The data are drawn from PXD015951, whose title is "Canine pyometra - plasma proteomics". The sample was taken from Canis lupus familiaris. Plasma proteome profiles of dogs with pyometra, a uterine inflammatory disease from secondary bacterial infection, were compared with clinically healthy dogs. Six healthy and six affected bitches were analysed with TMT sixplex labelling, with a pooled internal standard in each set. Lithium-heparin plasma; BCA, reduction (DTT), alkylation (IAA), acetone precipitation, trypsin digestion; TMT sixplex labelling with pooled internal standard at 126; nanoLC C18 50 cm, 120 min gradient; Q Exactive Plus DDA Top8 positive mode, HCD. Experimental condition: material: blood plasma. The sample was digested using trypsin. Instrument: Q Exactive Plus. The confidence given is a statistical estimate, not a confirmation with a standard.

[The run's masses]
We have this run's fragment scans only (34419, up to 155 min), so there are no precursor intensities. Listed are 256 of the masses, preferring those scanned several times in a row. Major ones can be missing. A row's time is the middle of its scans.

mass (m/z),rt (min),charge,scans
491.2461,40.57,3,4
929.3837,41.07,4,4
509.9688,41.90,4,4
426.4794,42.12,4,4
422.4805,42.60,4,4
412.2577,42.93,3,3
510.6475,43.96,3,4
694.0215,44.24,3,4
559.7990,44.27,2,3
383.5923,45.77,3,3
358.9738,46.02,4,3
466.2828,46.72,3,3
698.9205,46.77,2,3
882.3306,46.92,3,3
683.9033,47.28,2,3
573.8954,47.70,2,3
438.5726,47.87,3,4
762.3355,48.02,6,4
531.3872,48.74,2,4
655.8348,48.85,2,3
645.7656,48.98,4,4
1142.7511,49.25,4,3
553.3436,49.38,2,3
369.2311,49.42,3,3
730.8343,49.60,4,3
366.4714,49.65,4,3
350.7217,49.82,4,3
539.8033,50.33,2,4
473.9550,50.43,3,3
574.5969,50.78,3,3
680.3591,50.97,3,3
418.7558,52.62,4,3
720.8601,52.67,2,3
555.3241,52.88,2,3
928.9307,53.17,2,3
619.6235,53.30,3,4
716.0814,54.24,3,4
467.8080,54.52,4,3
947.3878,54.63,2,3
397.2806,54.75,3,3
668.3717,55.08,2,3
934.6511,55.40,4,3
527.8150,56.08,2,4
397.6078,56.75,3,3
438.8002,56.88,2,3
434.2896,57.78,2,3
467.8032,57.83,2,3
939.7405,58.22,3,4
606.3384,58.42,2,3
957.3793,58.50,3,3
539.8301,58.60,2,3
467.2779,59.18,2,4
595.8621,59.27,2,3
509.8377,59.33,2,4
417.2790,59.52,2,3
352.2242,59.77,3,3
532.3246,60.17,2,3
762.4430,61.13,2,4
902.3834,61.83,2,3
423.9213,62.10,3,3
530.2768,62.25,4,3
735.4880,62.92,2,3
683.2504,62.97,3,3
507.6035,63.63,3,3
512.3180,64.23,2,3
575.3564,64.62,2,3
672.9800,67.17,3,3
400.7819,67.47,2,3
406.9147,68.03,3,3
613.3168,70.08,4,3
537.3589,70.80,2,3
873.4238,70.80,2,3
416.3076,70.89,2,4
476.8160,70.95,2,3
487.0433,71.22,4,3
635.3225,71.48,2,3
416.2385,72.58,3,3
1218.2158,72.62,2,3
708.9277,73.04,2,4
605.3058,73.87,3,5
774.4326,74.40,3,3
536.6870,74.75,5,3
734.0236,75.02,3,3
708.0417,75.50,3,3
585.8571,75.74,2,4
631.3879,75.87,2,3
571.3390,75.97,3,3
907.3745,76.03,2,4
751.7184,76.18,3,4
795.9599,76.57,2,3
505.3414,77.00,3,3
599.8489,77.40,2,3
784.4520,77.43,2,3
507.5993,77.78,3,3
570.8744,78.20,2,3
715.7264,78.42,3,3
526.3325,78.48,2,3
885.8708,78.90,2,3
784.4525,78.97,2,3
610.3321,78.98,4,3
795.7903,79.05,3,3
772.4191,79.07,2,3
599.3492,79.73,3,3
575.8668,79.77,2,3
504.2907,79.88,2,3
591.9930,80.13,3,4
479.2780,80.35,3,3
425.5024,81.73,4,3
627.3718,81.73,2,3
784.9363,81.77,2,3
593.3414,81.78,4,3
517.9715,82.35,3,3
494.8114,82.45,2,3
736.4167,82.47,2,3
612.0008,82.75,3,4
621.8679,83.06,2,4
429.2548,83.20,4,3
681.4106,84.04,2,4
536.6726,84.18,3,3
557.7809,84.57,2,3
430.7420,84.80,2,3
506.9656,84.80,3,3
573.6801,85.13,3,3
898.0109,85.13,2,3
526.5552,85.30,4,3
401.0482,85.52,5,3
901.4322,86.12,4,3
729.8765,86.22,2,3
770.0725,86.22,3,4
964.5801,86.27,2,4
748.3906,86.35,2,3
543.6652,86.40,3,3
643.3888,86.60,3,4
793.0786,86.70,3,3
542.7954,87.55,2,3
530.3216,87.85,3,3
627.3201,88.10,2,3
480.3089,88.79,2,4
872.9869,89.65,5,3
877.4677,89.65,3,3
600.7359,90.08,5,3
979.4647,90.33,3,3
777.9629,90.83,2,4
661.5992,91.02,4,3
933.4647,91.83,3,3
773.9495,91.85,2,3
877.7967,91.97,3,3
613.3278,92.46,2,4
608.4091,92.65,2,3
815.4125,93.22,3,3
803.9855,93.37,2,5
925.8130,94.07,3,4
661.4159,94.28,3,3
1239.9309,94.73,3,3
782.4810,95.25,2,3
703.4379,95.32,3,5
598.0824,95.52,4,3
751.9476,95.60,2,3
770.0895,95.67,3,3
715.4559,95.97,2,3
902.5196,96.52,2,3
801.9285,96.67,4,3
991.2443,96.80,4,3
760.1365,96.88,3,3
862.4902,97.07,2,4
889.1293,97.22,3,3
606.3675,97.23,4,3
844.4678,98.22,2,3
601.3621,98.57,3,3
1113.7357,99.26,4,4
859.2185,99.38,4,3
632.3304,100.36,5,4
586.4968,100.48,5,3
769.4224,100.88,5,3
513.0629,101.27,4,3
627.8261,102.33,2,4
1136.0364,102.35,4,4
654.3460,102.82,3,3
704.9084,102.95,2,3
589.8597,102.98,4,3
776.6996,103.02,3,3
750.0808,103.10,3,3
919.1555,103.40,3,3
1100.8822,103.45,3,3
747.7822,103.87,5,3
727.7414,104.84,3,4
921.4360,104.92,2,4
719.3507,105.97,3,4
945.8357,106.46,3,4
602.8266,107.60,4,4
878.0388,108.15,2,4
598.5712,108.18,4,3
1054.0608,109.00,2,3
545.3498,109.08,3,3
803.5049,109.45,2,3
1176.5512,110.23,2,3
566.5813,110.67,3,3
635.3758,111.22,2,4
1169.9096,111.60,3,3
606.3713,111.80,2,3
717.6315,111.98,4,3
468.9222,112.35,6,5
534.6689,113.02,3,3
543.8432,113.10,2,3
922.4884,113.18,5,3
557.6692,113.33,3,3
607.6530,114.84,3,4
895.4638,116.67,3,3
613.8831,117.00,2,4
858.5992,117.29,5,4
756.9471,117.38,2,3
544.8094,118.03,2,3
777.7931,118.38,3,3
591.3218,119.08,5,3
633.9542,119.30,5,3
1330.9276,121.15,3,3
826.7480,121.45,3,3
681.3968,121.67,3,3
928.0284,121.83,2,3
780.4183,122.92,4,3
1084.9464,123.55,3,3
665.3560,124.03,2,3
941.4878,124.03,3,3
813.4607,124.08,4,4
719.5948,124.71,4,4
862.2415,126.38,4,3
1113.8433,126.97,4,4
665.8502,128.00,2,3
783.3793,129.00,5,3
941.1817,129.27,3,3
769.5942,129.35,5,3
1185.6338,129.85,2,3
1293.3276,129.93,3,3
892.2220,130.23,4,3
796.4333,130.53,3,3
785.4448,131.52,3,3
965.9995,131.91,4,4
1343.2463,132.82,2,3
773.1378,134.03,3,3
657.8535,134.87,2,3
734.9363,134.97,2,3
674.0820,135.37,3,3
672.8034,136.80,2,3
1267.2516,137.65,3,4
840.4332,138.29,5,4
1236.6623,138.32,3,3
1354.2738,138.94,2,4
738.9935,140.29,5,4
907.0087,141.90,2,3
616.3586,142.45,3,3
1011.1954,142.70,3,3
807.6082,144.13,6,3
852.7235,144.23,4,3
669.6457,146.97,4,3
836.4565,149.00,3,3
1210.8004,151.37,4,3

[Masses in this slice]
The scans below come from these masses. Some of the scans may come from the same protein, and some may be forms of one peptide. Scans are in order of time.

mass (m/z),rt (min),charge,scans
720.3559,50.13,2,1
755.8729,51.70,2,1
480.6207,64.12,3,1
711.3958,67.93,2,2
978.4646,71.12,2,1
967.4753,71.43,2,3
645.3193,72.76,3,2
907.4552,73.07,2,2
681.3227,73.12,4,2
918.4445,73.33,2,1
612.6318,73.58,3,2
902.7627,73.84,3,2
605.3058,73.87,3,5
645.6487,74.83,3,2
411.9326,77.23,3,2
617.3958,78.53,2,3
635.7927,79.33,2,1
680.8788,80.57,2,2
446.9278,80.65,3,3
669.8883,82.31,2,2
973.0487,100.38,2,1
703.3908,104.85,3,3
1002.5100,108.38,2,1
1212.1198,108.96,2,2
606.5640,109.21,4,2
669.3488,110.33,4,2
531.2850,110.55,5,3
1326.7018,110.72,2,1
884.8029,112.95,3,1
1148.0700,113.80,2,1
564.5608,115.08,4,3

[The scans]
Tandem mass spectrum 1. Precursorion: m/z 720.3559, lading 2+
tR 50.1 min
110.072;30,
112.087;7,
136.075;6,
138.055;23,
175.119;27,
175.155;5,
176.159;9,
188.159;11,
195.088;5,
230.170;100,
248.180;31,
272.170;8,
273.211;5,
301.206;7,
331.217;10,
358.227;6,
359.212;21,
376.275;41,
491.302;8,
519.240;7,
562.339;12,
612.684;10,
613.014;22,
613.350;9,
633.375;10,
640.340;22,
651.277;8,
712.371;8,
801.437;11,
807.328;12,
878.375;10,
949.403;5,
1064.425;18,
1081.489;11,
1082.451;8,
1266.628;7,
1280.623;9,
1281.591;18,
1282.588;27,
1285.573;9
Rank 1: [TMT6plex]-EC[Carbamidomethyl]C[Carbamidomethyl]QAADK[TMT6plex]
P(correct): 0.99
Alternatives: n/a
Protein: Albumin (ALB, P49822)
Assignments: {"376.275": "y1+", "491.302": "y2+", "562.339": "y3+", "633.375": "y4+", "1081.489": "y7+", "359.212": "b1+", "519.240": "b2+", "807.328": "b4+", "878.375": "b5+", "949.403": "b6+", "1064.425": "b7+", "331.217": "a1+", "651.277": "a3+", "230.170": "whole tag"}

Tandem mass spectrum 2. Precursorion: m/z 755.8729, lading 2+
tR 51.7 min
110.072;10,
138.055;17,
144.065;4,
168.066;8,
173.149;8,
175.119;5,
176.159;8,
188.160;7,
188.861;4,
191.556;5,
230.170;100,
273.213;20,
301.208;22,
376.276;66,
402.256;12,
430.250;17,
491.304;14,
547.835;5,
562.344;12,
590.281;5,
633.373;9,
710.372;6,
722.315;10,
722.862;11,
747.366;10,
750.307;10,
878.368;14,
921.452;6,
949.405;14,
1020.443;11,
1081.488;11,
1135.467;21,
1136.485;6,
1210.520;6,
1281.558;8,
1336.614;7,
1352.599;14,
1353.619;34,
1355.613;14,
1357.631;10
Against scan 1, the neutral mass is about 71.03 Da heavier. Recurring here: scan 1's y1+, y2+, y3+, y4+ and y7+. Shifted by that mass: that scan's b1+ to 430.250 (b2+ here), b2+ to 590.281 (b3+ here), b4+ to 878.368 (b5+ here), b5+ to 949.405 (b6+ here), b6+ to 1020.443 (b7+ here).
Rank 1: [TMT6plex]-AEC[Carbamidomethyl]C[Carbamidomethyl]QAADK[TMT6plex]
P(correct): 0.99
Alternatives: n/a
Protein: Albumin (ALB, P49822)
Assignments: {"376.276": "y1+", "491.304": "y2+", "562.344": "y3+", "633.373": "y4+", "921.452": "y6+", "1081.488": "y7+", "1210.520": "y8+", "301.208": "b1+", "430.250": "b2+", "590.281": "b3+", "750.307": "b4+", "878.368": "b5+", "949.405": "b6+", "1020.443": "b7+", "1135.467": "b8+", "273.213": "a1+", "402.256": "a2+", "722.315": "a4+", "747.366": "prec-NH3++", "230.170": "whole tag"}

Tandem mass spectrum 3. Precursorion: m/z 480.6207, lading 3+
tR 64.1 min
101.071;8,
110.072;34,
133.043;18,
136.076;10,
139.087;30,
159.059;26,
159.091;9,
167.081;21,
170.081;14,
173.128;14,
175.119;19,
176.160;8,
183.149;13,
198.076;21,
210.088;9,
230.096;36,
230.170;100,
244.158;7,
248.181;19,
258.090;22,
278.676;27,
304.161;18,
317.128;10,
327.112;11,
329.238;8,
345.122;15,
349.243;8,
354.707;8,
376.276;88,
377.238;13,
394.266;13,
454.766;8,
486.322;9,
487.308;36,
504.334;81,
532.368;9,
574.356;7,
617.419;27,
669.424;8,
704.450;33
Rank 1: FK[TMT6plex]C[Carbamidomethyl]ASLQK[TMT6plex]
P(correct): 0.99
Alternatives: n/a
Protein: Albumin (ALB, P49822)
Assignments: {"376.276": "y1+", "504.334": "y2+", "617.419": "y3+", "704.450": "y4+", "486.322": "y2-H2O+", "487.308": "y2-NH3+", "244.158": "y2-NH3++", "101.071": "imm. Q", "133.043": "imm. C(cam)", "230.170": "whole tag"}

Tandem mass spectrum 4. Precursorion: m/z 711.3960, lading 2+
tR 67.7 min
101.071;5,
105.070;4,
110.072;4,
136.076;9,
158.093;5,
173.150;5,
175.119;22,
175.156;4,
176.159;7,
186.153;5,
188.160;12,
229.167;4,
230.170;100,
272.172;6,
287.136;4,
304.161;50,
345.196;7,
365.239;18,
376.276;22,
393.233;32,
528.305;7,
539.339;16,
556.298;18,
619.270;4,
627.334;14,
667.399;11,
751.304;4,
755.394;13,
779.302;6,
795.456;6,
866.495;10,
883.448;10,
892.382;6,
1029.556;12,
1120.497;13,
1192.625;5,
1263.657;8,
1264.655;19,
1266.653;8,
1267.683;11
Rank 1: [TMT6plex]-YYAQQYK[TMT6plex]
P(correct): 0.99
Alternatives: n/a
Protein: Albumin (ALB, P49822)
Assignments: {"376.276": "y1+", "539.339": "y2+", "667.399": "y3+", "795.456": "y4+", "866.495": "y5+", "1029.556": "y6+", "393.233": "b1+", "556.298": "b2+", "627.334": "b3+", "755.394": "b4+", "883.448": "b5+", "365.239": "a1+", "528.305": "a2+", "101.071": "imm. Q", "136.076": "imm. Y", "230.170": "whole tag"}

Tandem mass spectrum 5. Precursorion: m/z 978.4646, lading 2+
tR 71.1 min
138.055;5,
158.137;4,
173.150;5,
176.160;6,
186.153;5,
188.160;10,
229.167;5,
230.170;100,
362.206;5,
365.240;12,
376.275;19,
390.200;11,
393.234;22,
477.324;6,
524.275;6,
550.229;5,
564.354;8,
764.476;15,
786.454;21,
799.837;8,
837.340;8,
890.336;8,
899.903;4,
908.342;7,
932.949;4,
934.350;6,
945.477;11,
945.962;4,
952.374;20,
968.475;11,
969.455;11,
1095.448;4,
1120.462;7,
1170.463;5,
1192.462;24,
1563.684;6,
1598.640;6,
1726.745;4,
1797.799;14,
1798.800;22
Rank 1: [TMT6plex]-YMC[Carbamidomethyl]ENQDSISTK[TMT6plex] plus a sodium ion in place of a proton (+21.982 Da), site not determined
P(correct): 0.90
Alternatives: n/a
Protein: Albumin (ALB, P49822)
Assignments: {"376.275": "y1+", "477.324": "y2+", "564.354": "y3+", "764.476": "y5+", "1563.684": "y11+", "393.234": "b1+", "524.275": "b2+", "1192.462": "b7+", "365.240": "a1+", "969.455": "prec-H2O++", "230.170": "whole tag"}

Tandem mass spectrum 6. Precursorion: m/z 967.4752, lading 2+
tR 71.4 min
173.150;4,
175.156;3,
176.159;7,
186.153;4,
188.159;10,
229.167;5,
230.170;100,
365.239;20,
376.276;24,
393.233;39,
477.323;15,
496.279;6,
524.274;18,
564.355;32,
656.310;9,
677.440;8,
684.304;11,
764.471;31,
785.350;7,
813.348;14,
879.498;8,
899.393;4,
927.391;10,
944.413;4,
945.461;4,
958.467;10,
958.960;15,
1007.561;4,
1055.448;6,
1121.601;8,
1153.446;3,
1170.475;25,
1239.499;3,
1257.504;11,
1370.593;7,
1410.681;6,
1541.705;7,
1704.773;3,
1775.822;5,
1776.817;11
Relative to scan 5, this peptide measures about 21.98 Da lighter. Shared peaks include that scan's b1+, b2+, y1+, y2+, y3+ and y5+. Moved by the same mass: scan 5's b7+ to 1170.475, y11+ to 1541.705.
Rank 1: [TMT6plex]-YMC[Carbamidomethyl]ENQDSISTK[TMT6plex]
P(correct): 0.99
Alternatives: n/a
Protein: Albumin (ALB, P49822)
Assignments: {"376.276": "y1+", "477.323": "y2+", "564.355": "y3+", "677.440": "y4+", "764.471": "y5+", "879.498": "y6+", "1007.561": "y7+", "1121.601": "y8+", "1410.681": "y10+", "1541.705": "y11+", "393.233": "b1+", "524.274": "b2+", "684.304": "b3+", "813.348": "b4+", "927.391": "b5+", "1055.448": "b6+", "1170.475": "b7+", "1257.504": "b8+", "1370.593": "b9+", "1153.446": "b7-NH3+", "1239.499": "b8-H2O+", "365.239": "a1+", "496.279": "a2+", "656.310": "a3+", "785.350": "a4+", "899.393": "a5+", "958.467": "prec-H2O++", "958.960": "prec-NH3++", "230.170": "whole tag"}

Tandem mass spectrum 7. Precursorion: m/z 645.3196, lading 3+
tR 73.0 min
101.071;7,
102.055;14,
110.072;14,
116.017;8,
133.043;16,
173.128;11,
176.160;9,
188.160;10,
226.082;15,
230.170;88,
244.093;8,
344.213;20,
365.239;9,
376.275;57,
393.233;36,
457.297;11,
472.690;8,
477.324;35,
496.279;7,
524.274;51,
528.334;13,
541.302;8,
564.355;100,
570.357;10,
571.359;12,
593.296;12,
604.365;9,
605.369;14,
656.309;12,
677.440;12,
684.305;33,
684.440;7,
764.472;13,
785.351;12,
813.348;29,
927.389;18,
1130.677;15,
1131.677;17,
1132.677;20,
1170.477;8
Same neutral mass as scan 6, in a different charge state, but 2 min later. The peaks in common include scan 6's b4+, b5+, b7+, y1+, y2+, y3+, y4+ and y5+.
Rank 1: [TMT6plex]-YMC[Carbamidomethyl]ENQDSISTK[TMT6plex]
P(correct): 0.99
Alternatives: n/a
Protein: Albumin (ALB, P49822)
Assignments: {"376.275": "y1+", "477.324": "y2+", "564.355": "y3+", "677.440": "y4+", "764.472": "y5+", "393.233": "b1+", "524.274": "b2+", "684.305": "b3+", "813.348": "b4+", "927.389": "b5+", "1170.477": "b7+", "365.239": "a1+", "496.279": "a2+", "656.309": "a3+", "785.351": "a4+", "226.082": "internal EN-H2O", "244.093": "internal EN", "101.071": "imm. Q", "102.055": "imm. E", "133.043": "imm. C(cam)", "230.170": "whole tag"}

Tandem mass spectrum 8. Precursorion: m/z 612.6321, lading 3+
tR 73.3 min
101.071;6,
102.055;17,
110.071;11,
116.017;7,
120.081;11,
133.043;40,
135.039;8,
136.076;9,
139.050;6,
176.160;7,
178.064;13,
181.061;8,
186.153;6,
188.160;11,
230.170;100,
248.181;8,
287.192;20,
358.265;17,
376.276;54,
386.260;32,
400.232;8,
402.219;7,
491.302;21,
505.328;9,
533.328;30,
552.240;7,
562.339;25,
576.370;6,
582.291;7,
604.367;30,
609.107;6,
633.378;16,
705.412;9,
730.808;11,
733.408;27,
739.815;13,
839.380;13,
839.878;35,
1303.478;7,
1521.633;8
Rank 1: no peptide assigned

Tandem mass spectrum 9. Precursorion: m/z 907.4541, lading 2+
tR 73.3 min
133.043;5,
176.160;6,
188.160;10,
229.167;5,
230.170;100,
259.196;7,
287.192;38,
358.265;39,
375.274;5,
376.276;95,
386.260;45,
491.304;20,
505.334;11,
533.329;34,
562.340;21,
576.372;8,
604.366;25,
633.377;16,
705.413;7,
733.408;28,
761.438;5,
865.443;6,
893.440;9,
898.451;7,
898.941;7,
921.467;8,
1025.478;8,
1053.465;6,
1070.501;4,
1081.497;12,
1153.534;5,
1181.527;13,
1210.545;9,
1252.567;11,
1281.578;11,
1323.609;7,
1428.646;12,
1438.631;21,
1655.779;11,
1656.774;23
Relative to scan 2, the neutral mass is about 303.16 Da heavier. Shared peaks include scan 2's y1+, y2+, y3+, y4+, y6+, y7+ and y8+. Shifted by that mass: that scan's b1+ to 604.366 (b4+ here), b2+ to 733.408 (b5+ here), b3+ to 893.440 (b6+ here), b4+ to 1053.465 (b7+ here), b5+ to 1181.527 (b8+ here).
Rank 1: [TMT6plex]-GVFAEC[Carbamidomethyl]C[Carbamidomethyl]QAADK[TMT6plex]
P(correct): 0.99
Alternatives: n/a
Protein: Albumin (ALB, P49822)
Assignments: {"376.276": "y1+", "491.304": "y2+", "562.340": "y3+", "633.377": "y4+", "761.438": "y5+", "921.467": "y6+", "1081.497": "y7+", "1210.545": "y8+", "1281.578": "y9+", "1428.646": "y10+", "287.192": "b1+", "386.260": "b2+", "533.329": "b3+", "604.366": "b4+", "733.408": "b5+", "893.440": "b6+", "1053.465": "b7+", "1181.527": "b8+", "1252.567": "b9+", "1323.609": "b10+", "1438.631": "b11+", "259.196": "a1+", "358.265": "a2+", "505.334": "a3+", "576.372": "a4+", "705.413": "a5+", "865.443": "a6+", "1025.478": "a7+", "1153.534": "a8+", "898.451": "prec-H2O++", "898.941": "prec-NH3++", "133.043": "imm. C(cam)", "230.170": "whole tag"}

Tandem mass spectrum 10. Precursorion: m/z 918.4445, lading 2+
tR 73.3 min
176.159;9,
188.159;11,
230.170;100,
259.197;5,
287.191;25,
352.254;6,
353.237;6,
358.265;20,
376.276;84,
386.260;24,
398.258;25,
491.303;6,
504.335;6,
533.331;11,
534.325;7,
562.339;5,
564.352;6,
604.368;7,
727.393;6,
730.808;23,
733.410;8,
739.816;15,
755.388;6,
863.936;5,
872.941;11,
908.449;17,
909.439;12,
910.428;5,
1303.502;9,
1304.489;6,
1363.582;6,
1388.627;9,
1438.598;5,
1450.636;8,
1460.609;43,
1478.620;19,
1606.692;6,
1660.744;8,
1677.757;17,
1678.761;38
Against scan 9, this peptide measures about 21.98 Da heavier. The peaks in common include that scan's b1+, b2+, b3+, b4+, y1+, y2+ and y3+. Moved by the same mass: scan 9's b5+ to 755.388, b11+ to 1460.609, y10+ to 1450.636.
Rank 1: [TMT6plex]-GVFAEC[Carbamidomethyl]C[Carbamidomethyl]QAADK[TMT6plex], carrying a sodium ion in place of a proton (+21.982 Da) at an undetermined site
P(correct): 0.90
Alternatives: n/a
Protein: Albumin (ALB, P49822)
Assignments: {"376.276": "y1+", "491.303": "y2+", "562.339": "y3+", "1450.636": "y10+", "287.191": "b1+", "386.260": "b2+", "533.331": "b3+", "604.368": "b4+", "755.388": "b5+", "1460.609": "b11+", "259.197": "a1+", "358.265": "a2+", "727.393": "a5+", "909.439": "prec-H2O++", "230.170": "whole tag"}

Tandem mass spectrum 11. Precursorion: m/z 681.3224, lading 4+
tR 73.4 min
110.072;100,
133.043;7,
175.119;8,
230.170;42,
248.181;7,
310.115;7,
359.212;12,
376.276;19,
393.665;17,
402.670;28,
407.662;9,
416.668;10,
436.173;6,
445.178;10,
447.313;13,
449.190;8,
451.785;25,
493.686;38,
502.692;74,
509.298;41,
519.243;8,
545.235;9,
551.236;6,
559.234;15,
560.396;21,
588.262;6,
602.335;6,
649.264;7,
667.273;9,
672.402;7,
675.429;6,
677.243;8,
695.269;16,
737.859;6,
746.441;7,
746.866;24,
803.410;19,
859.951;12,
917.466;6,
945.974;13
Rank 1: [TMT6plex]-EC[Carbamidomethyl]C[Carbamidomethyl]H[Oxidation]GDLLEC[Carbamidomethyl]ADDRADLAK[TMT6plex]
P(correct): 0.90
Alternatives: n/a
Protein: Albumin (ALB, P49822)
Assignments: {"376.276": "y1+", "447.313": "y2+", "560.396": "y3+", "675.429": "y4+", "451.785": "y6++", "509.298": "y7++", "602.335": "y9++", "746.866": "y11++", "803.410": "y12++", "859.951": "y13++", "917.466": "y14++", "945.974": "y15++", "359.212": "b1+", "519.243": "b2+", "416.668": "b4++", "445.178": "b5++", "502.692": "b6++", "559.234": "b7++", "737.859": "y11-H2O++", "407.662": "b4-H2O++", "436.173": "b5-H2O++", "493.686": "b6-H2O++", "110.072": "imm. H", "133.043": "imm. C(cam)", "230.170": "whole tag"}

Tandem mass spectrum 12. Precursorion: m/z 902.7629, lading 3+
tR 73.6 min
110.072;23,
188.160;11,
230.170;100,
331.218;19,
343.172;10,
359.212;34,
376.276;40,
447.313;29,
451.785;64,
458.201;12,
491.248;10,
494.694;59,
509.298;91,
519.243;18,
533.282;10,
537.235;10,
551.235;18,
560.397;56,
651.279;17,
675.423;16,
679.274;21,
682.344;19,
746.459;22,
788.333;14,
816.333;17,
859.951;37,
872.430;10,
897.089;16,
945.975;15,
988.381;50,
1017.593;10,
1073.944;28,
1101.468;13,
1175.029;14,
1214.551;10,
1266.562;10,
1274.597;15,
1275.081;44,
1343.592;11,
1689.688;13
Relative to scan 11, the neutral mass is about 15.99 Da lighter. Shared peaks include scan 11's y1+, y2+, y3+, y4+, y6++, y7++, y13++ and y15++. Shifted by that mass, divided by the ion's charge: that scan's b6++ to 494.694, b7++ to 551.235.
Rank 1: [TMT6plex]-EC[Carbamidomethyl]C[Carbamidomethyl]HGDLLEC[Carbamidomethyl]ADDRADLAK[TMT6plex]
P(correct): 0.99
Alternatives: n/a
Protein: Albumin (ALB, P49822)
Assignments: {"376.276": "y1+", "447.313": "y2+", "560.397": "y3+", "675.423": "y4+", "746.459": "y5+", "451.785": "y6++", "1017.593": "y7+", "509.298": "y7++", "682.344": "y10++", "859.951": "y13++", "945.975": "y15++", "359.212": "b1+", "519.243": "b2+", "679.274": "b3+", "816.333": "b4+", "988.381": "b6+", "494.694": "b6++", "1101.468": "b7+", "551.235": "b7++", "1214.551": "b8+", "1343.592": "b9+", "1689.688": "b12+", "1073.944": "b16++", "331.218": "a1+", "491.248": "a2+", "651.279": "a3+", "788.333": "a4+", "897.089": "prec-NH3+++", "343.172": "internal DRA", "458.201": "internal ADDR", "110.072": "imm. H", "230.170": "whole tag"}

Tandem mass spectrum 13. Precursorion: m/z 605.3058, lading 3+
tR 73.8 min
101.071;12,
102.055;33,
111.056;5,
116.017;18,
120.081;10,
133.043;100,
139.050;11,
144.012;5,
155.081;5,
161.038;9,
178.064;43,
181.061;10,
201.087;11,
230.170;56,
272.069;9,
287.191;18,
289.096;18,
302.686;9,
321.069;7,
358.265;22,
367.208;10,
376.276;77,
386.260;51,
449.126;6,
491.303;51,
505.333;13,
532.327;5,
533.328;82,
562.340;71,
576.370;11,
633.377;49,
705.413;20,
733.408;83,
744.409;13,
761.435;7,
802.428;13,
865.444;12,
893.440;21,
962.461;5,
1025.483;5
Same neutral mass as scan 9, at another charge. Recurring here: that scan's b3+, b5+, b6+, y1+, y2+, y3+, y4+ and y5+.
Rank 1: [TMT6plex]-GVFAEC[Carbamidomethyl]C[Carbamidomethyl]QAADK[TMT6plex]
P(correct): 0.99
Alternatives: n/a
Protein: Albumin (ALB, P49822)
Assignments: {"376.276": "y1+", "491.303": "y2+", "562.340": "y3+", "633.377": "y4+", "761.435": "y5+", "287.191": "b1+", "386.260": "b2+", "533.328": "b3+", "733.408": "b5+", "893.440": "b6+", "744.409": "y5-NH3+", "358.265": "a2+", "505.333": "a3+", "705.413": "a5+", "865.444": "a6+", "201.087": "internal AE", "289.096": "internal C[Carbamidomethyl]Q", "321.069": "internal C[Carbamidomethyl]C[Carbamidomethyl]", "449.126": "internal C[Carbamidomethyl]C[Carbamidomethyl]Q", "101.071": "imm. Q", "102.055": "imm. E", "120.081": "imm. F", "133.043": "imm. C(cam)", "230.170": "whole tag"}

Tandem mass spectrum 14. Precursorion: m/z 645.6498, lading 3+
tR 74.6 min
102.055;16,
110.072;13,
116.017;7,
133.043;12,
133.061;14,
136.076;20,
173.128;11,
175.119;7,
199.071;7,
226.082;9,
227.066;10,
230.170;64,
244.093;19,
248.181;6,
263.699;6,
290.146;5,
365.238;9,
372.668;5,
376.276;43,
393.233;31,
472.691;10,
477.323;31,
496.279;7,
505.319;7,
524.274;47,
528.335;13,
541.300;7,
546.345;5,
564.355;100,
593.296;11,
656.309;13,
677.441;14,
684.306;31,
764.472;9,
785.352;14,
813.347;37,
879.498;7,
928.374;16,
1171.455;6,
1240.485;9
Compared with scan 7, the neutral mass is about 0.99 Da heavier. Recurring here: scan 7's b2+, b3+, b4+, y1+, y2+, y3+, y4+ and y5+. Shifted by that mass: scan 7's b5+ to 928.374, b7+ to 1171.455.
Rank 1: [TMT6plex]-YMC[Carbamidomethyl]EN[Deamidated]QDSISTK[TMT6plex]
P(correct): 0.98
Alternatives: n/a
Protein: Albumin (ALB, P49822)
Assignments: {"376.276": "y1+", "477.323": "y2+", "564.355": "y3+", "677.441": "y4+", "764.472": "y5+", "879.498": "y6+", "393.233": "b1+", "524.274": "b2+", "684.306": "b3+", "813.347": "b4+", "928.374": "b5+", "1171.455": "b7+", "546.345": "y3-H2O+", "1240.485": "b8-H2O+", "365.238": "a1+", "496.279": "a2+", "656.309": "a3+", "785.352": "a4+", "244.093": "internal N[Deamidated]Q", "102.055": "imm. E", "133.043": "imm. C(cam)", "136.076": "imm. Y", "230.170": "whole tag"}

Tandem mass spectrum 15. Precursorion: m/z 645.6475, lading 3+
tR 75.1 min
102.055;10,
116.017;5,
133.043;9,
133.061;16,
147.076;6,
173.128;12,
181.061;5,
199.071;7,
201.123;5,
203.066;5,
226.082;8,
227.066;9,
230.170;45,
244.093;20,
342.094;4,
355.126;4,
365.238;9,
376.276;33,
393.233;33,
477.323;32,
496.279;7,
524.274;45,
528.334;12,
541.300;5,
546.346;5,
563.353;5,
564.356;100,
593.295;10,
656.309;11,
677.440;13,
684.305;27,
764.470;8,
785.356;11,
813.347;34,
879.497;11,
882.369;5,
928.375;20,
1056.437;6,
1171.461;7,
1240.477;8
Same precursor as scan 14. Shared peaks include scan 14's b5+, b7+, y1+, y2+, y3+, y4+, y5+ and y6+.
Rank 1: [TMT6plex]-YMC[Carbamidomethyl]EN[Deamidated]QDSISTK[TMT6plex]
P(correct): 0.99
Alternatives: n/a
Protein: Albumin (ALB, P49822)
Assignments: {"376.276": "y1+", "477.323": "y2+", "564.356": "y3+", "677.440": "y4+", "764.470": "y5+", "879.497": "y6+", "393.233": "b1+", "524.274": "b2+", "684.305": "b3+", "813.347": "b4+", "928.375": "b5+", "1056.437": "b6+", "1171.461": "b7+", "546.346": "y3-H2O+", "1240.477": "b8-H2O+", "365.238": "a1+", "496.279": "a2+", "656.309": "a3+", "785.356": "a4+", "173.128": "internal SI-CO", "201.123": "internal SI", "203.066": "internal DS", "244.093": "internal N[Deamidated]Q", "102.055": "imm. E", "133.043": "imm. C(cam)", "230.170": "whole tag"}

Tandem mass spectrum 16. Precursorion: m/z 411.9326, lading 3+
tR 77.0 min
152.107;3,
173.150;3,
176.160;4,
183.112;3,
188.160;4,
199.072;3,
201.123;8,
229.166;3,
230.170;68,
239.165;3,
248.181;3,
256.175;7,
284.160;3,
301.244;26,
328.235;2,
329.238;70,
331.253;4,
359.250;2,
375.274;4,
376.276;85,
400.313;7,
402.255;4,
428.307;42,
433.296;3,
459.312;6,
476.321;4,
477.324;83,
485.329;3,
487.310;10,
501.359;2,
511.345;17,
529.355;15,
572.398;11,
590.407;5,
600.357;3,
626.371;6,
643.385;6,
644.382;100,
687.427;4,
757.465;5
Rank 1: [TMT6plex]-VVTDLTK[TMT6plex]
P(correct): 0.98
Alternatives: n/a
Protein: Albumin (ALB, P49822)
Assignments: {"376.276": "y1+", "477.324": "y2+", "239.165": "y2++", "590.407": "y3+", "329.238": "b1+", "428.307": "b2+", "529.355": "b3+", "644.382": "b4+", "757.465": "b5+", "359.250": "y1-NH3+", "459.312": "y2-H2O+", "572.398": "y3-H2O+", "687.427": "y4-H2O+", "511.345": "b3-H2O+", "626.371": "b4-H2O+", "301.244": "a1+", "400.313": "a2+", "501.359": "a3+", "183.112": "internal VT-H2O", "201.123": "internal VT", "230.170": "whole tag"}

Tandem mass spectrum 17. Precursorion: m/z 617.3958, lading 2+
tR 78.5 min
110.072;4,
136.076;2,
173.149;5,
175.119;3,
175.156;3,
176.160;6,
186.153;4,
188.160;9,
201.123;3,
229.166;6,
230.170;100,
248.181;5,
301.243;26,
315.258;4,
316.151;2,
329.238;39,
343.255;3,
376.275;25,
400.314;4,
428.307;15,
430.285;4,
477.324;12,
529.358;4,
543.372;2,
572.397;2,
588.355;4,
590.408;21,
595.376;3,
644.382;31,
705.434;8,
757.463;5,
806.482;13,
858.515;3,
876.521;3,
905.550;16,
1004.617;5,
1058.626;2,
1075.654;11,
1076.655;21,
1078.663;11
The same neutral mass as scan 16, in a different charge state, but 2 min later. The peaks in common include scan 16's b1+, b2+, b3+, b4+, b5+, y1+, y2+ and y3+.
Rank 1: [TMT6plex]-VVTDLTK[TMT6plex]
P(correct): 0.99
Alternatives: n/a
Protein: Albumin (ALB, P49822)
Assignments: {"376.275": "y1+", "477.324": "y2+", "590.408": "y3+", "705.434": "y4+", "806.482": "y5+", "905.550": "y6+", "329.238": "b1+", "428.307": "b2+", "529.358": "b3+", "644.382": "b4+", "757.463": "b5+", "858.515": "b6+", "572.397": "y3-H2O+", "301.243": "a1+", "400.314": "a2+", "201.123": "internal VT", "316.151": "internal VTD", "230.170": "whole tag"}

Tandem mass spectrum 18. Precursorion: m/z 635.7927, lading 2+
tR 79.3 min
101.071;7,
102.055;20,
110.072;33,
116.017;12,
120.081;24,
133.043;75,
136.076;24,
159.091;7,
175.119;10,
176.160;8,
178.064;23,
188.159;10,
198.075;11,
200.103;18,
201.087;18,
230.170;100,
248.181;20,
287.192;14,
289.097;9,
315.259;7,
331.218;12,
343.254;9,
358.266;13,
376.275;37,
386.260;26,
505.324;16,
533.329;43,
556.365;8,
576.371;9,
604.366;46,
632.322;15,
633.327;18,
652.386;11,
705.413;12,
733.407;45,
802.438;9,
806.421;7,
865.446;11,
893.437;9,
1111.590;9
Compared with scan 9, this peptide measures about 543.32 Da lighter. Shared peaks include that scan's b1+, b2+, b3+, b4+, b5+ and b6+.
Rank 1: [TMT6plex]-GVFAEC[Carbamidomethyl]C[Carbamidomethyl]QA
P(correct): 0.99
Alternatives: n/a
Protein: Albumin (ALB, P49822)
Assignments: {"287.192": "b1+", "386.260": "b2+", "533.329": "b3+", "604.366": "b4+", "733.407": "b5+", "893.437": "b6+", "200.103": "y2-H2O+", "201.087": "y2-NH3+", "358.266": "a2+", "576.371": "a4+", "705.413": "a5+", "865.446": "a6+", "101.071": "imm. Q", "102.055": "imm. E", "120.081": "imm. F", "133.043": "imm. C(cam)", "230.170": "whole tag"}

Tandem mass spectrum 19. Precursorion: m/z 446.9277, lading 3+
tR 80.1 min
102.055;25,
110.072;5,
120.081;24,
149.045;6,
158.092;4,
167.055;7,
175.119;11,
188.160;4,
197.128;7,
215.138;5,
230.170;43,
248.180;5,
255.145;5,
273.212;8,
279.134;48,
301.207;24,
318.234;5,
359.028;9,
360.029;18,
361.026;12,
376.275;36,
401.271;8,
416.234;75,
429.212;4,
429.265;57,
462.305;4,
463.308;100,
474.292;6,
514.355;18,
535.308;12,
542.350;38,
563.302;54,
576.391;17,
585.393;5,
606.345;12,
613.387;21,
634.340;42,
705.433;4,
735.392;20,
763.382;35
Rank 1: [TMT6plex]-ADFAEISK[TMT6plex]
P(correct): 0.99
Alternatives: n/a
Protein: Albumin (ALB, P49822)
Assignments: {"376.275": "y1+", "463.308": "y2+", "576.391": "y3+", "705.433": "y4+", "301.207": "b1+", "416.234": "b2+", "563.302": "b3+", "634.340": "b4+", "763.382": "b5+", "273.212": "a1+", "535.308": "a3+", "606.345": "a4+", "735.392": "a5+", "102.055": "imm. E", "120.081": "imm. F", "230.170": "whole tag"}

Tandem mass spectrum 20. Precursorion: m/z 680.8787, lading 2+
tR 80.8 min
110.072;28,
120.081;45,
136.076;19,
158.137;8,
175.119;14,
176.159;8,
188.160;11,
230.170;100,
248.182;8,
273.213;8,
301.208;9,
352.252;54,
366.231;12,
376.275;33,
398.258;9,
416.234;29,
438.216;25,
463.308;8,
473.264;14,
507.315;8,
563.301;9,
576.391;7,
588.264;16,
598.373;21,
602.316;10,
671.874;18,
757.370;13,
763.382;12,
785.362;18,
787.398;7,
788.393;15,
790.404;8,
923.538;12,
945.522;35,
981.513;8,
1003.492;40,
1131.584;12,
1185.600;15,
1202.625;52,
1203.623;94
Against scan 19, this peptide measures about 21.98 Da heavier. Recurring here: that scan's b1+, b2+, b3+, y1+, y2+ and y3+. Moved by the same mass: scan 19's b5+ to 785.362.
Rank 1: [TMT6plex]-ADFAEISK[TMT6plex] with a sodium ion in place of a proton (+21.982 Da) (unlocalised)
P(correct): 0.90
Alternatives: n/a
Protein: Albumin (ALB, P49822)
Assignments: {"376.275": "y1+", "463.308": "y2+", "576.391": "y3+", "945.522": "y6+", "473.264": "y6++", "301.208": "b1+", "416.234": "b2+", "563.301": "b3+", "785.362": "b5+", "273.213": "a1+", "757.370": "a5+", "671.874": "prec-H2O++", "120.081": "imm. F", "230.170": "whole tag"}

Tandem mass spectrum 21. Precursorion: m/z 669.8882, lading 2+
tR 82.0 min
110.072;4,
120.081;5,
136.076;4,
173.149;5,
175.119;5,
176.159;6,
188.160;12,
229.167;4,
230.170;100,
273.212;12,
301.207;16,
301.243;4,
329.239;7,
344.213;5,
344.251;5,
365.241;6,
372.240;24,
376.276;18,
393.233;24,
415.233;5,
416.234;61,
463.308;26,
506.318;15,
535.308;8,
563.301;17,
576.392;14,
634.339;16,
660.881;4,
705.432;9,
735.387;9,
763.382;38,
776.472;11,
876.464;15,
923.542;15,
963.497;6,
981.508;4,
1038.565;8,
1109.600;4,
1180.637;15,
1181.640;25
Same neutral mass as scan 19, in a different charge state, but 2 min later. The peaks in common include scan 19's b2+, b3+, b4+, b5+, y1+, y2+, y3+ and y4+.
Rank 1: [TMT6plex]-ADFAEISK[TMT6plex]
P(correct): 0.99
Alternatives: n/a
Protein: Albumin (ALB, P49822)
Assignments: {"376.276": "y1+", "463.308": "y2+", "576.392": "y3+", "705.432": "y4+", "776.472": "y5+", "923.542": "y6+", "1038.565": "y7+", "301.207": "b1+", "416.234": "b2+", "563.301": "b3+", "634.339": "b4+", "763.382": "b5+", "876.464": "b6+", "963.497": "b7+", "344.213": "y4-H2O++", "273.212": "a1+", "535.308": "a3+", "735.387": "a5+", "660.881": "prec-H2O++", "120.081": "imm. F", "230.170": "whole tag"}

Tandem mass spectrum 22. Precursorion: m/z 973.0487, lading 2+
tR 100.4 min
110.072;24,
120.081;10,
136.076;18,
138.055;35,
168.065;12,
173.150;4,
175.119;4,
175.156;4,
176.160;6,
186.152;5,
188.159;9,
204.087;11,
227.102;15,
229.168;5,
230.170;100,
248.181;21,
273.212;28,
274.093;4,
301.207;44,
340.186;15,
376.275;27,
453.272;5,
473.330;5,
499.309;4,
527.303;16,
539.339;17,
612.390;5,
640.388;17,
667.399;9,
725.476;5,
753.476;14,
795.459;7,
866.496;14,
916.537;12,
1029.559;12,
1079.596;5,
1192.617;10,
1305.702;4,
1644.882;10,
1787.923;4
Against scan 4, the neutral mass is about 523.31 Da heavier. Shared peaks include that scan's y1+, y2+, y3+, y4+, y5+ and y6+. Shifted by that mass: that scan's b1+ to 916.537 (b6+ here), b2+ to 1079.596 (b7+ here).
Rank 1: [TMT6plex]-APELLYYAQQYK[TMT6plex]
P(correct): 0.99
Alternatives: n/a
Protein: Albumin (ALB, P49822)
Assignments: {"376.275": "y1+", "539.339": "y2+", "667.399": "y3+", "795.459": "y4+", "866.496": "y5+", "1029.559": "y6+", "1192.617": "y7+", "1305.702": "y8+", "1644.882": "y11+", "301.207": "b1+", "527.303": "b3+", "640.388": "b4+", "753.476": "b5+", "916.537": "b6+", "1079.596": "b7+", "273.212": "a1+", "499.309": "a3+", "612.390": "a4+", "725.476": "a5+", "227.102": "internal PE", "340.186": "internal PEL", "453.272": "internal PELL", "136.076": "imm. Y", "230.170": "whole tag"}

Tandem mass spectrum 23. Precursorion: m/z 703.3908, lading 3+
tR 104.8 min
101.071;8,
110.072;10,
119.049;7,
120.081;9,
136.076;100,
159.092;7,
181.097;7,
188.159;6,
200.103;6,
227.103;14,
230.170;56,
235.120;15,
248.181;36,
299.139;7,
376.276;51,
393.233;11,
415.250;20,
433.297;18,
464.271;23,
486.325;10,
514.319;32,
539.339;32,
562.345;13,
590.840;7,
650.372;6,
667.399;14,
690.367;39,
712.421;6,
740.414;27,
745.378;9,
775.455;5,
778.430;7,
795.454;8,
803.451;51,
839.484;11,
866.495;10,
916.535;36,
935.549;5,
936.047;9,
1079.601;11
Relative to scan 22, the neutral mass is about 163.07 Da heavier. The peaks in common include that scan's y1+, y2+, y3+, y4+ and y5+. Shifted by that mass: that scan's b1+ to 464.271 (b2+ here), b3+ to 690.367 (b4+ here), b4+ to 803.451 (b5+ here), b5+ to 916.535 (b6+ here), b6+ to 1079.601 (b7+ here).
Rank 1: [TMT6plex]-YAPELLYYAQQYK[TMT6plex]
P(correct): 0.99
Alternatives: n/a
Protein: Albumin (ALB, P49822)
Assignments: {"376.276": "y1+", "539.339": "y2+", "667.399": "y3+", "795.454": "y4+", "866.495": "y5+", "393.233": "b1+", "464.271": "b2+", "690.367": "b4+", "803.451": "b5+", "916.535": "b6+", "1079.601": "b7+", "650.372": "y3-NH3+", "778.430": "y4-NH3+", "775.455": "a5+", "200.103": "internal AQ", "227.103": "internal PE", "101.071": "imm. Q", "136.076": "imm. Y", "230.170": "whole tag"}

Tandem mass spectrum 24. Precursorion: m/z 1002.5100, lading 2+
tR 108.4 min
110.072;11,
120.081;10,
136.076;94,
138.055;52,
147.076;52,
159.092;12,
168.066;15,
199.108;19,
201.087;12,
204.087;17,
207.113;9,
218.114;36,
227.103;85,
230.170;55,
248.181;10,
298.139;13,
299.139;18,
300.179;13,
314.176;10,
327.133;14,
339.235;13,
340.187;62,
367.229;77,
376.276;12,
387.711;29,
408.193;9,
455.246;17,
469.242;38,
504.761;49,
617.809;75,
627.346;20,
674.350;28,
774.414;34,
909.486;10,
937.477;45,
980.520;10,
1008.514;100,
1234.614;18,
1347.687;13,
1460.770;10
Rank 1: [TMT6plex]-HPYFYAPELLYYAQ
P(correct): 0.99
Alternatives: n/a
Protein: Albumin (ALB, P49822)
Assignments: {"147.076": "y1+", "218.114": "y2+", "367.229": "b1+", "627.346": "b3+", "774.414": "b4+", "937.477": "b5+", "1008.514": "b6+", "1234.614": "b8+", "617.809": "b8++", "1347.687": "b9+", "674.350": "b9++", "1460.770": "b10+", "201.087": "y2-NH3+", "339.235": "a1+", "909.486": "a5+", "980.520": "a6+", "199.108": "internal PE-CO", "227.103": "internal PE", "298.139": "internal APE", "299.139": "internal YY-CO", "327.133": "internal YY", "340.187": "internal PEL", "408.193": "internal PYF", "110.072": "imm. H", "120.081": "imm. F", "136.076": "imm. Y", "230.170": "whole tag"}

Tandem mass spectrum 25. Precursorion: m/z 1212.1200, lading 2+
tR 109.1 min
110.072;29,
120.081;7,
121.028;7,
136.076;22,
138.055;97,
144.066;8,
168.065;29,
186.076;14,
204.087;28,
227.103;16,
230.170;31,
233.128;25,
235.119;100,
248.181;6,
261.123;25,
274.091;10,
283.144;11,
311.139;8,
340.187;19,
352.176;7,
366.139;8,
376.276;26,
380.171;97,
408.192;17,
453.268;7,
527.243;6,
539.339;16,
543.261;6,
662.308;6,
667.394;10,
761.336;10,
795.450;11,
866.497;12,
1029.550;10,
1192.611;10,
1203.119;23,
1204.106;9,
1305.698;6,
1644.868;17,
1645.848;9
Compared with scan 23, the neutral mass is about 315.07 Da heavier. Shared peaks include scan 23's y1+, y2+, y3+, y4+ and y5+.
Rank 1: HPYFYAPELLYYAQQYK[TMT6plex]
P(correct): 0.99
Alternatives: n/a
Protein: Albumin (ALB, P49822)
Assignments: {"376.276": "y1+", "539.339": "y2+", "667.394": "y3+", "795.450": "y4+", "866.497": "y5+", "1029.550": "y6+", "1192.611": "y7+", "1305.698": "y8+", "1644.868": "y11+", "235.119": "b2+", "380.171": "b3-H2O+", "527.243": "b4-H2O+", "761.336": "b6-H2O+", "1203.119": "prec-H2O++", "227.103": "internal PE", "233.128": "internal PY-CO", "261.123": "internal PY", "283.144": "internal YF-CO", "311.139": "internal YF", "340.187": "internal PEL", "408.192": "internal PYF", "453.268": "internal PELL", "110.072": "imm. H", "120.081": "imm. F", "136.076": "imm. Y", "230.170": "whole tag"}

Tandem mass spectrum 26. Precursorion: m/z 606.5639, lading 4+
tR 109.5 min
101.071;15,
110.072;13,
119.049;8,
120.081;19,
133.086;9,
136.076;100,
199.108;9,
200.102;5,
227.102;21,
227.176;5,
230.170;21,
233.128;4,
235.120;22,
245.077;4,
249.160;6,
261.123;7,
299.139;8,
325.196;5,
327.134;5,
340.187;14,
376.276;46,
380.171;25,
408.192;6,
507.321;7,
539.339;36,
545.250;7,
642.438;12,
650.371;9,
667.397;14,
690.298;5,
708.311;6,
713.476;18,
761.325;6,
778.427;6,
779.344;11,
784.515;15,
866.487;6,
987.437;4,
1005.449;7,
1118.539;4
The same neutral mass as scan 25, in a different charge state and at about the same time. Shared peaks include that scan's b2+, y1+, y2+, y3+ and y5+.
Rank 1: HPYFYAPELLYYAQQYK[TMT6plex]
P(correct): 0.99
Alternatives: n/a
Protein: Albumin (ALB, P49822)
Assignments: {"376.276": "y1+", "539.339": "y2+", "667.397": "y3+", "866.487": "y5+", "235.120": "b2+", "545.250": "b4+", "708.311": "b5+", "779.344": "b6+", "1005.449": "b8+", "1118.539": "b9+", "650.371": "y3-NH3+", "778.427": "y4-NH3+", "380.171": "b3-H2O+", "690.298": "b5-H2O+", "987.437": "b8-H2O+", "199.108": "internal PE-CO", "200.102": "internal AQ", "227.102": "internal PE", "227.176": "internal LL", "233.128": "internal PY-CO", "261.123": "internal PY", "299.139": "internal YY-CO", "327.134": "internal YY", "340.187": "internal PEL", "408.192": "internal PYF", "101.071": "imm. Q", "110.072": "imm. H", "120.081": "imm. F", "136.076": "imm. Y", "230.170": "whole tag"}

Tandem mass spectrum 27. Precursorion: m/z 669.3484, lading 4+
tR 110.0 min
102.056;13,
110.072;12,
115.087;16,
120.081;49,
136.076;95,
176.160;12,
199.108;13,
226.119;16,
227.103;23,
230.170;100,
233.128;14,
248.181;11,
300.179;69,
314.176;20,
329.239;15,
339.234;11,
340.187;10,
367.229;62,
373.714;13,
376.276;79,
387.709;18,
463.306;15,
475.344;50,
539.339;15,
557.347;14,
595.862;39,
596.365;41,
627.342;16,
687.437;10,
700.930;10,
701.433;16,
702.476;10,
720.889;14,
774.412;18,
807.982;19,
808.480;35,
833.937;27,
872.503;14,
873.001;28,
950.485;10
Rank 1: [TMT6plex]-HPYFYAPELLYYAQQYK[TMT6plex] + a sodium ion in place of a proton (+21.982 Da) (site open)
P(correct): 0.40
Alternatives: something unlisted (0.60)
Protein: Albumin (ALB, P49822), if the peptide is right
Assignments: {"376.276": "y1+", "539.339": "y2+", "833.937": "y11++", "367.229": "b1+", "627.342": "b3+", "314.176": "b3++", "774.412": "b4+", "387.709": "b4++", "339.234": "a1+", "110.072": "imm. H", "120.081": "imm. F", "136.076": "imm. Y", "230.170": "whole tag"}

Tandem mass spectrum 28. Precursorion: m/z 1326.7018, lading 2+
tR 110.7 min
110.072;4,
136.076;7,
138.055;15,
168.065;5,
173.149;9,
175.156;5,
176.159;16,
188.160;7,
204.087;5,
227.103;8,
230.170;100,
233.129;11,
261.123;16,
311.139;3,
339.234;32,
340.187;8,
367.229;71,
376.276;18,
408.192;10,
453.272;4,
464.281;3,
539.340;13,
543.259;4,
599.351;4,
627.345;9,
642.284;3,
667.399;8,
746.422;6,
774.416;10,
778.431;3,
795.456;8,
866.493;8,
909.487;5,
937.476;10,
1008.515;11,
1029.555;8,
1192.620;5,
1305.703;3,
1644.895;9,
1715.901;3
Relative to scan 26, this peptide measures about 229.16 Da heavier. Shared peaks include scan 26's y1+, y2+, y3+ and y5+. Shifted by that mass: scan 26's b2+ to 464.281, b4+ to 774.416, b5+ to 937.476, b6+ to 1008.515.
Rank 1: [TMT6plex]-HPYFYAPELLYYAQQYK[TMT6plex]
P(correct): 0.99
Alternatives: n/a
Protein: Albumin (ALB, P49822)
Assignments: {"376.276": "y1+", "539.340": "y2+", "667.399": "y3+", "795.456": "y4+", "866.493": "y5+", "1029.555": "y6+", "1192.620": "y7+", "1305.703": "y8+", "1644.895": "y11+", "367.229": "b1+", "464.281": "b2+", "627.345": "b3+", "774.416": "b4+", "937.476": "b5+", "1008.515": "b6+", "778.431": "y4-NH3+", "339.234": "a1+", "599.351": "a3+", "746.422": "a4+", "909.487": "a5+", "227.103": "internal PE", "233.129": "internal PY-CO", "261.123": "internal PY", "311.139": "internal YF", "340.187": "internal PEL", "408.192": "internal PYF", "453.272": "internal PELL", "110.072": "imm. H", "136.076": "imm. Y", "230.170": "whole tag"}

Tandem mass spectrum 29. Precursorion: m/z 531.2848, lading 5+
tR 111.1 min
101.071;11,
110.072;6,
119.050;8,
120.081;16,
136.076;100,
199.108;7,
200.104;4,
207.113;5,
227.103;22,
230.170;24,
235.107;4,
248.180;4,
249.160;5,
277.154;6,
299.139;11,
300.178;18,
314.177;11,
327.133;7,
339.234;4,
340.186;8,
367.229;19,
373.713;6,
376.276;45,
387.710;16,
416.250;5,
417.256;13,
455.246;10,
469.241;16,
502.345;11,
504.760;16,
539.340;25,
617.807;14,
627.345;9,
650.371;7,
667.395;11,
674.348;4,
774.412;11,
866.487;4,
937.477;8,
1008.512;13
The same neutral mass as scan 28, at another charge and at about the same time. Recurring here: scan 28's b3+, b4+, b5+, b6+, y1+, y2+, y3+ and y5+.
Rank 1: [TMT6plex]-HPYFYAPELLYYAQQYK[TMT6plex]
P(correct): 0.99
Alternatives: n/a
Protein: Albumin (ALB, P49822)
Assignments: {"376.276": "y1+", "539.340": "y2+", "667.395": "y3+", "866.487": "y5+", "367.229": "b1+", "627.345": "b3+", "314.177": "b3++", "774.412": "b4+", "387.710": "b4++", "937.477": "b5+", "469.241": "b5++", "1008.512": "b6+", "504.760": "b6++", "617.807": "b8++", "674.348": "b9++", "650.371": "y3-NH3+", "339.234": "a1+", "199.108": "internal PE-CO", "200.104": "internal AQ", "207.113": "internal YA-CO", "227.103": "internal PE", "235.107": "internal YA", "249.160": "internal LY-CO", "277.154": "internal LY", "299.139": "internal YY-CO", "327.133": "internal YY", "340.186": "internal PEL", "101.071": "imm. Q", "110.072": "imm. H", "120.081": "imm. F", "136.076": "imm. Y", "230.170": "whole tag"}

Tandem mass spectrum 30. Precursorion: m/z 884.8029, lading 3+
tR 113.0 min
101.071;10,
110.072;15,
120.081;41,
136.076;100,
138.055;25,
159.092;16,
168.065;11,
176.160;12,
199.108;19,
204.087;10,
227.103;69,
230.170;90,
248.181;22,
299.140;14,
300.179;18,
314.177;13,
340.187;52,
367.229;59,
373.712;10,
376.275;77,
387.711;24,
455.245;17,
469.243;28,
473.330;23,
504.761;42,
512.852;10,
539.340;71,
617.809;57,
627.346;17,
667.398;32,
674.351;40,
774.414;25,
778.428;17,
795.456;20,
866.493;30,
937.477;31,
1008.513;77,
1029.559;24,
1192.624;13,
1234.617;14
The same neutral mass as scan 29, in a different charge state, but 2 min later. Recurring here: scan 29's b6+, b6++, b8++, b9++, y1+, y2+, y3+ and y5+.
Rank 1: [TMT6plex]-HPYFYAPELLYYAQQYK[TMT6plex]
P(correct): 0.99
Alternatives: n/a
Protein: Albumin (ALB, P49822)
Assignments: {"376.275": "y1+", "539.340": "y2+", "667.398": "y3+", "795.456": "y4+", "866.493": "y5+", "1029.559": "y6+", "1192.624": "y7+", "367.229": "b1+", "627.346": "b3+", "314.177": "b3++", "774.414": "b4+", "387.711": "b4++", "937.477": "b5+", "469.243": "b5++", "1008.513": "b6+", "504.761": "b6++", "1234.617": "b8+", "617.809": "b8++", "674.351": "b9++", "778.428": "y4-NH3+", "199.108": "internal PE-CO", "227.103": "internal PE", "340.187": "internal PEL", "101.071": "imm. Q", "110.072": "imm. H", "120.081": "imm. F", "136.076": "imm. Y", "230.170": "whole tag"}

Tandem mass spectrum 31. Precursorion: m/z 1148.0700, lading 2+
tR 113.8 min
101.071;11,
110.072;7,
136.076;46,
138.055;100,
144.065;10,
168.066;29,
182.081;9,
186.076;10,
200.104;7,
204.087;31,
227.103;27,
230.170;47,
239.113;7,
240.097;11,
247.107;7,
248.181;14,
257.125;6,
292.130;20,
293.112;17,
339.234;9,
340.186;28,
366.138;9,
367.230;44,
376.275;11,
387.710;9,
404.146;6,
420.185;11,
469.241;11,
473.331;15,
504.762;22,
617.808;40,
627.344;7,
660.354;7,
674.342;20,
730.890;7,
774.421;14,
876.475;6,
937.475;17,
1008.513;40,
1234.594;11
Relative to scan 24, the neutral mass is about 291.12 Da heavier. The peaks in common include scan 24's b1+, b3+, b4+, b5+, b6+, b8+, b8++ and b9++.
Rank 1: [TMT6plex]-HPYFYAPELLYYAQQY
P(correct): 0.99
Alternatives: n/a
Protein: Albumin (ALB, P49822)
Assignments: {"182.081": "y1+", "367.230": "b1+", "627.344": "b3+", "774.421": "b4+", "937.475": "b5+", "1008.513": "b6+", "1234.594": "b8+", "617.808": "b8++", "674.342": "b9++", "730.890": "b10++", "292.130": "y2-H2O+", "293.112": "y2-NH3+", "420.185": "y3-H2O+", "339.234": "a1+", "340.186": "internal PEL", "101.071": "imm. Q", "110.072": "imm. H", "136.076": "imm. Y", "230.170": "whole tag"}

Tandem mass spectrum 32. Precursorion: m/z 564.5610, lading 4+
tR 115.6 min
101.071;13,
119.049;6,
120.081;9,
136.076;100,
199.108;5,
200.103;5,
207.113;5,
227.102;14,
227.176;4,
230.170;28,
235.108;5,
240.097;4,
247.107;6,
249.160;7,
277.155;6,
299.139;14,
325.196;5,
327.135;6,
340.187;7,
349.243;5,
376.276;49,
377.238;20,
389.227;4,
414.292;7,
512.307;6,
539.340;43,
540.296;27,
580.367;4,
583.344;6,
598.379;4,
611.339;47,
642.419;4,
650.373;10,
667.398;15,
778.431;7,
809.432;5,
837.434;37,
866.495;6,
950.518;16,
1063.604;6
Against scan 23, the neutral mass is about 147.06 Da heavier. Recurring here: scan 23's y1+, y2+, y3+ and y5+. Shifted by that mass: that scan's b2+ to 611.339 (b3+ here), b4+ to 837.434 (b5+ here), b5+ to 950.518 (b6+ here), b6+ to 1063.604 (b7+ here).
Rank 1: [TMT6plex]-FYAPELLYYAQQYK[TMT6plex]
P(correct): 0.99
Alternatives: n/a
Protein: Albumin (ALB, P49822)
Assignments: {"376.276": "y1+", "539.340": "y2+", "667.398": "y3+", "866.495": "y5+", "377.238": "b1+", "611.339": "b3+", "837.434": "b5+", "950.518": "b6+", "1063.604": "b7+", "650.373": "y3-NH3+", "778.431": "y4-NH3+", "349.243": "a1+", "512.307": "a2+", "583.344": "a3+", "199.108": "internal PE-CO", "200.103": "internal AQ", "207.113": "internal YA-CO", "227.102": "internal PE", "227.176": "internal LL", "235.108": "internal YA", "249.160": "internal LY-CO", "277.155": "internal LY", "299.139": "internal YY-CO", "327.135": "internal YY", "340.187": "internal PEL", "101.071": "imm. Q", "120.081": "imm. F", "136.076": "imm. Y", "230.170": "whole tag"}

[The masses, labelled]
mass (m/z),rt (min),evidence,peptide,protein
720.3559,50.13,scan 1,[TMT6plex]-EC[Carbamidomethyl]C[Carbamidomethyl]QAADK[TMT6plex],ALB
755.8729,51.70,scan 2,[TMT6plex]-AEC[Carbamidomethyl]C[Carbamidomethyl]QAADK[TMT6plex],ALB
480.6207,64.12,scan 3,FK[TMT6plex]C[Carbamidomethyl]ASLQK[TMT6plex],ALB
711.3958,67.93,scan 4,[TMT6plex]-YYAQQYK[TMT6plex],ALB
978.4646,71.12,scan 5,"[TMT6plex]-YMC[Carbamidomethyl]ENQDSISTK[TMT6plex] plus a sodium ion in place of a proton (+21.982 Da), site not determined",ALB
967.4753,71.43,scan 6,[TMT6plex]-YMC[Carbamidomethyl]ENQDSISTK[TMT6plex],ALB
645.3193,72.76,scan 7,[TMT6plex]-YMC[Carbamidomethyl]ENQDSISTK[TMT6plex],ALB
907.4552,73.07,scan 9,[TMT6plex]-GVFAEC[Carbamidomethyl]C[Carbamidomethyl]QAADK[TMT6plex],ALB
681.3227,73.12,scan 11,[TMT6plex]-EC[Carbamidomethyl]C[Carbamidomethyl]H[Oxidation]GDLLEC[Carbamidomethyl]ADDRADLAK[TMT6plex],ALB
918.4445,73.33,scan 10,"[TMT6plex]-GVFAEC[Carbamidomethyl]C[Carbamidomethyl]QAADK[TMT6plex] plus a sodium ion in place of a proton (+21.982 Da), site not determined",ALB
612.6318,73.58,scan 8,unlabelled,-
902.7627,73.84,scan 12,[TMT6plex]-EC[Carbamidomethyl]C[Carbamidomethyl]HGDLLEC[Carbamidomethyl]ADDRADLAK[TMT6plex],ALB
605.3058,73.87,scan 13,[TMT6plex]-GVFAEC[Carbamidomethyl]C[Carbamidomethyl]QAADK[TMT6plex],ALB
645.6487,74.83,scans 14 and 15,[TMT6plex]-YMC[Carbamidomethyl]EN[Deamidated]QDSISTK[TMT6plex],ALB
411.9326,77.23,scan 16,[TMT6plex]-VVTDLTK[TMT6plex],ALB
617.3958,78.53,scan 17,[TMT6plex]-VVTDLTK[TMT6plex],ALB
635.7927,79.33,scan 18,[TMT6plex]-GVFAEC[Carbamidomethyl]C[Carbamidomethyl]QA,ALB
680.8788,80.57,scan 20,"[TMT6plex]-ADFAEISK[TMT6plex], carrying a sodium ion in place of a proton (+21.982 Da) at an undetermined site",ALB
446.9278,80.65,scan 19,[TMT6plex]-ADFAEISK[TMT6plex],ALB
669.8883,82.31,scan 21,[TMT6plex]-ADFAEISK[TMT6plex],ALB
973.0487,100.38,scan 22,[TMT6plex]-APELLYYAQQYK[TMT6plex],ALB
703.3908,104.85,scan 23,[TMT6plex]-YAPELLYYAQQYK[TMT6plex],ALB
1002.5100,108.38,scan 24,[TMT6plex]-HPYFYAPELLYYAQ,ALB
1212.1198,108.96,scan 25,HPYFYAPELLYYAQQYK[TMT6plex],ALB
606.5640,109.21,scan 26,HPYFYAPELLYYAQQYK[TMT6plex],ALB
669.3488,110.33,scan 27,[TMT6plex]-HPYFYAPELLYYAQQYK[TMT6plex] + a sodium ion in place of a proton (+21.982 Da) (site open) (only a guess),"ALB, if the peptide is right"
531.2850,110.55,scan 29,[TMT6plex]-HPYFYAPELLYYAQQYK[TMT6plex],ALB
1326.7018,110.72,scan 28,[TMT6plex]-HPYFYAPELLYYAQQYK[TMT6plex],ALB
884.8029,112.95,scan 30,[TMT6plex]-HPYFYAPELLYYAQQYK[TMT6plex],ALB
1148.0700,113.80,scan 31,[TMT6plex]-HPYFYAPELLYYAQQY,ALB
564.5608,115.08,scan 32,[TMT6plex]-FYAPELLYYAQQYK[TMT6plex],ALB

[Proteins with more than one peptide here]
- Scans 1, 2, 3, 4, 5, 6, 7, 9, 10, 11, 12, 13, 14, 15, 16, 17, 18, 19, 20, 21, 22, 23, 24, 25, 26, 28, 29, 30, 31 and 32: 16 peptides of Albumin (ALB, P49822). These scans cover residues 170-198, 222-229, 250-264 and 268-298 of its 608 residues. Scan 27 may belong here too.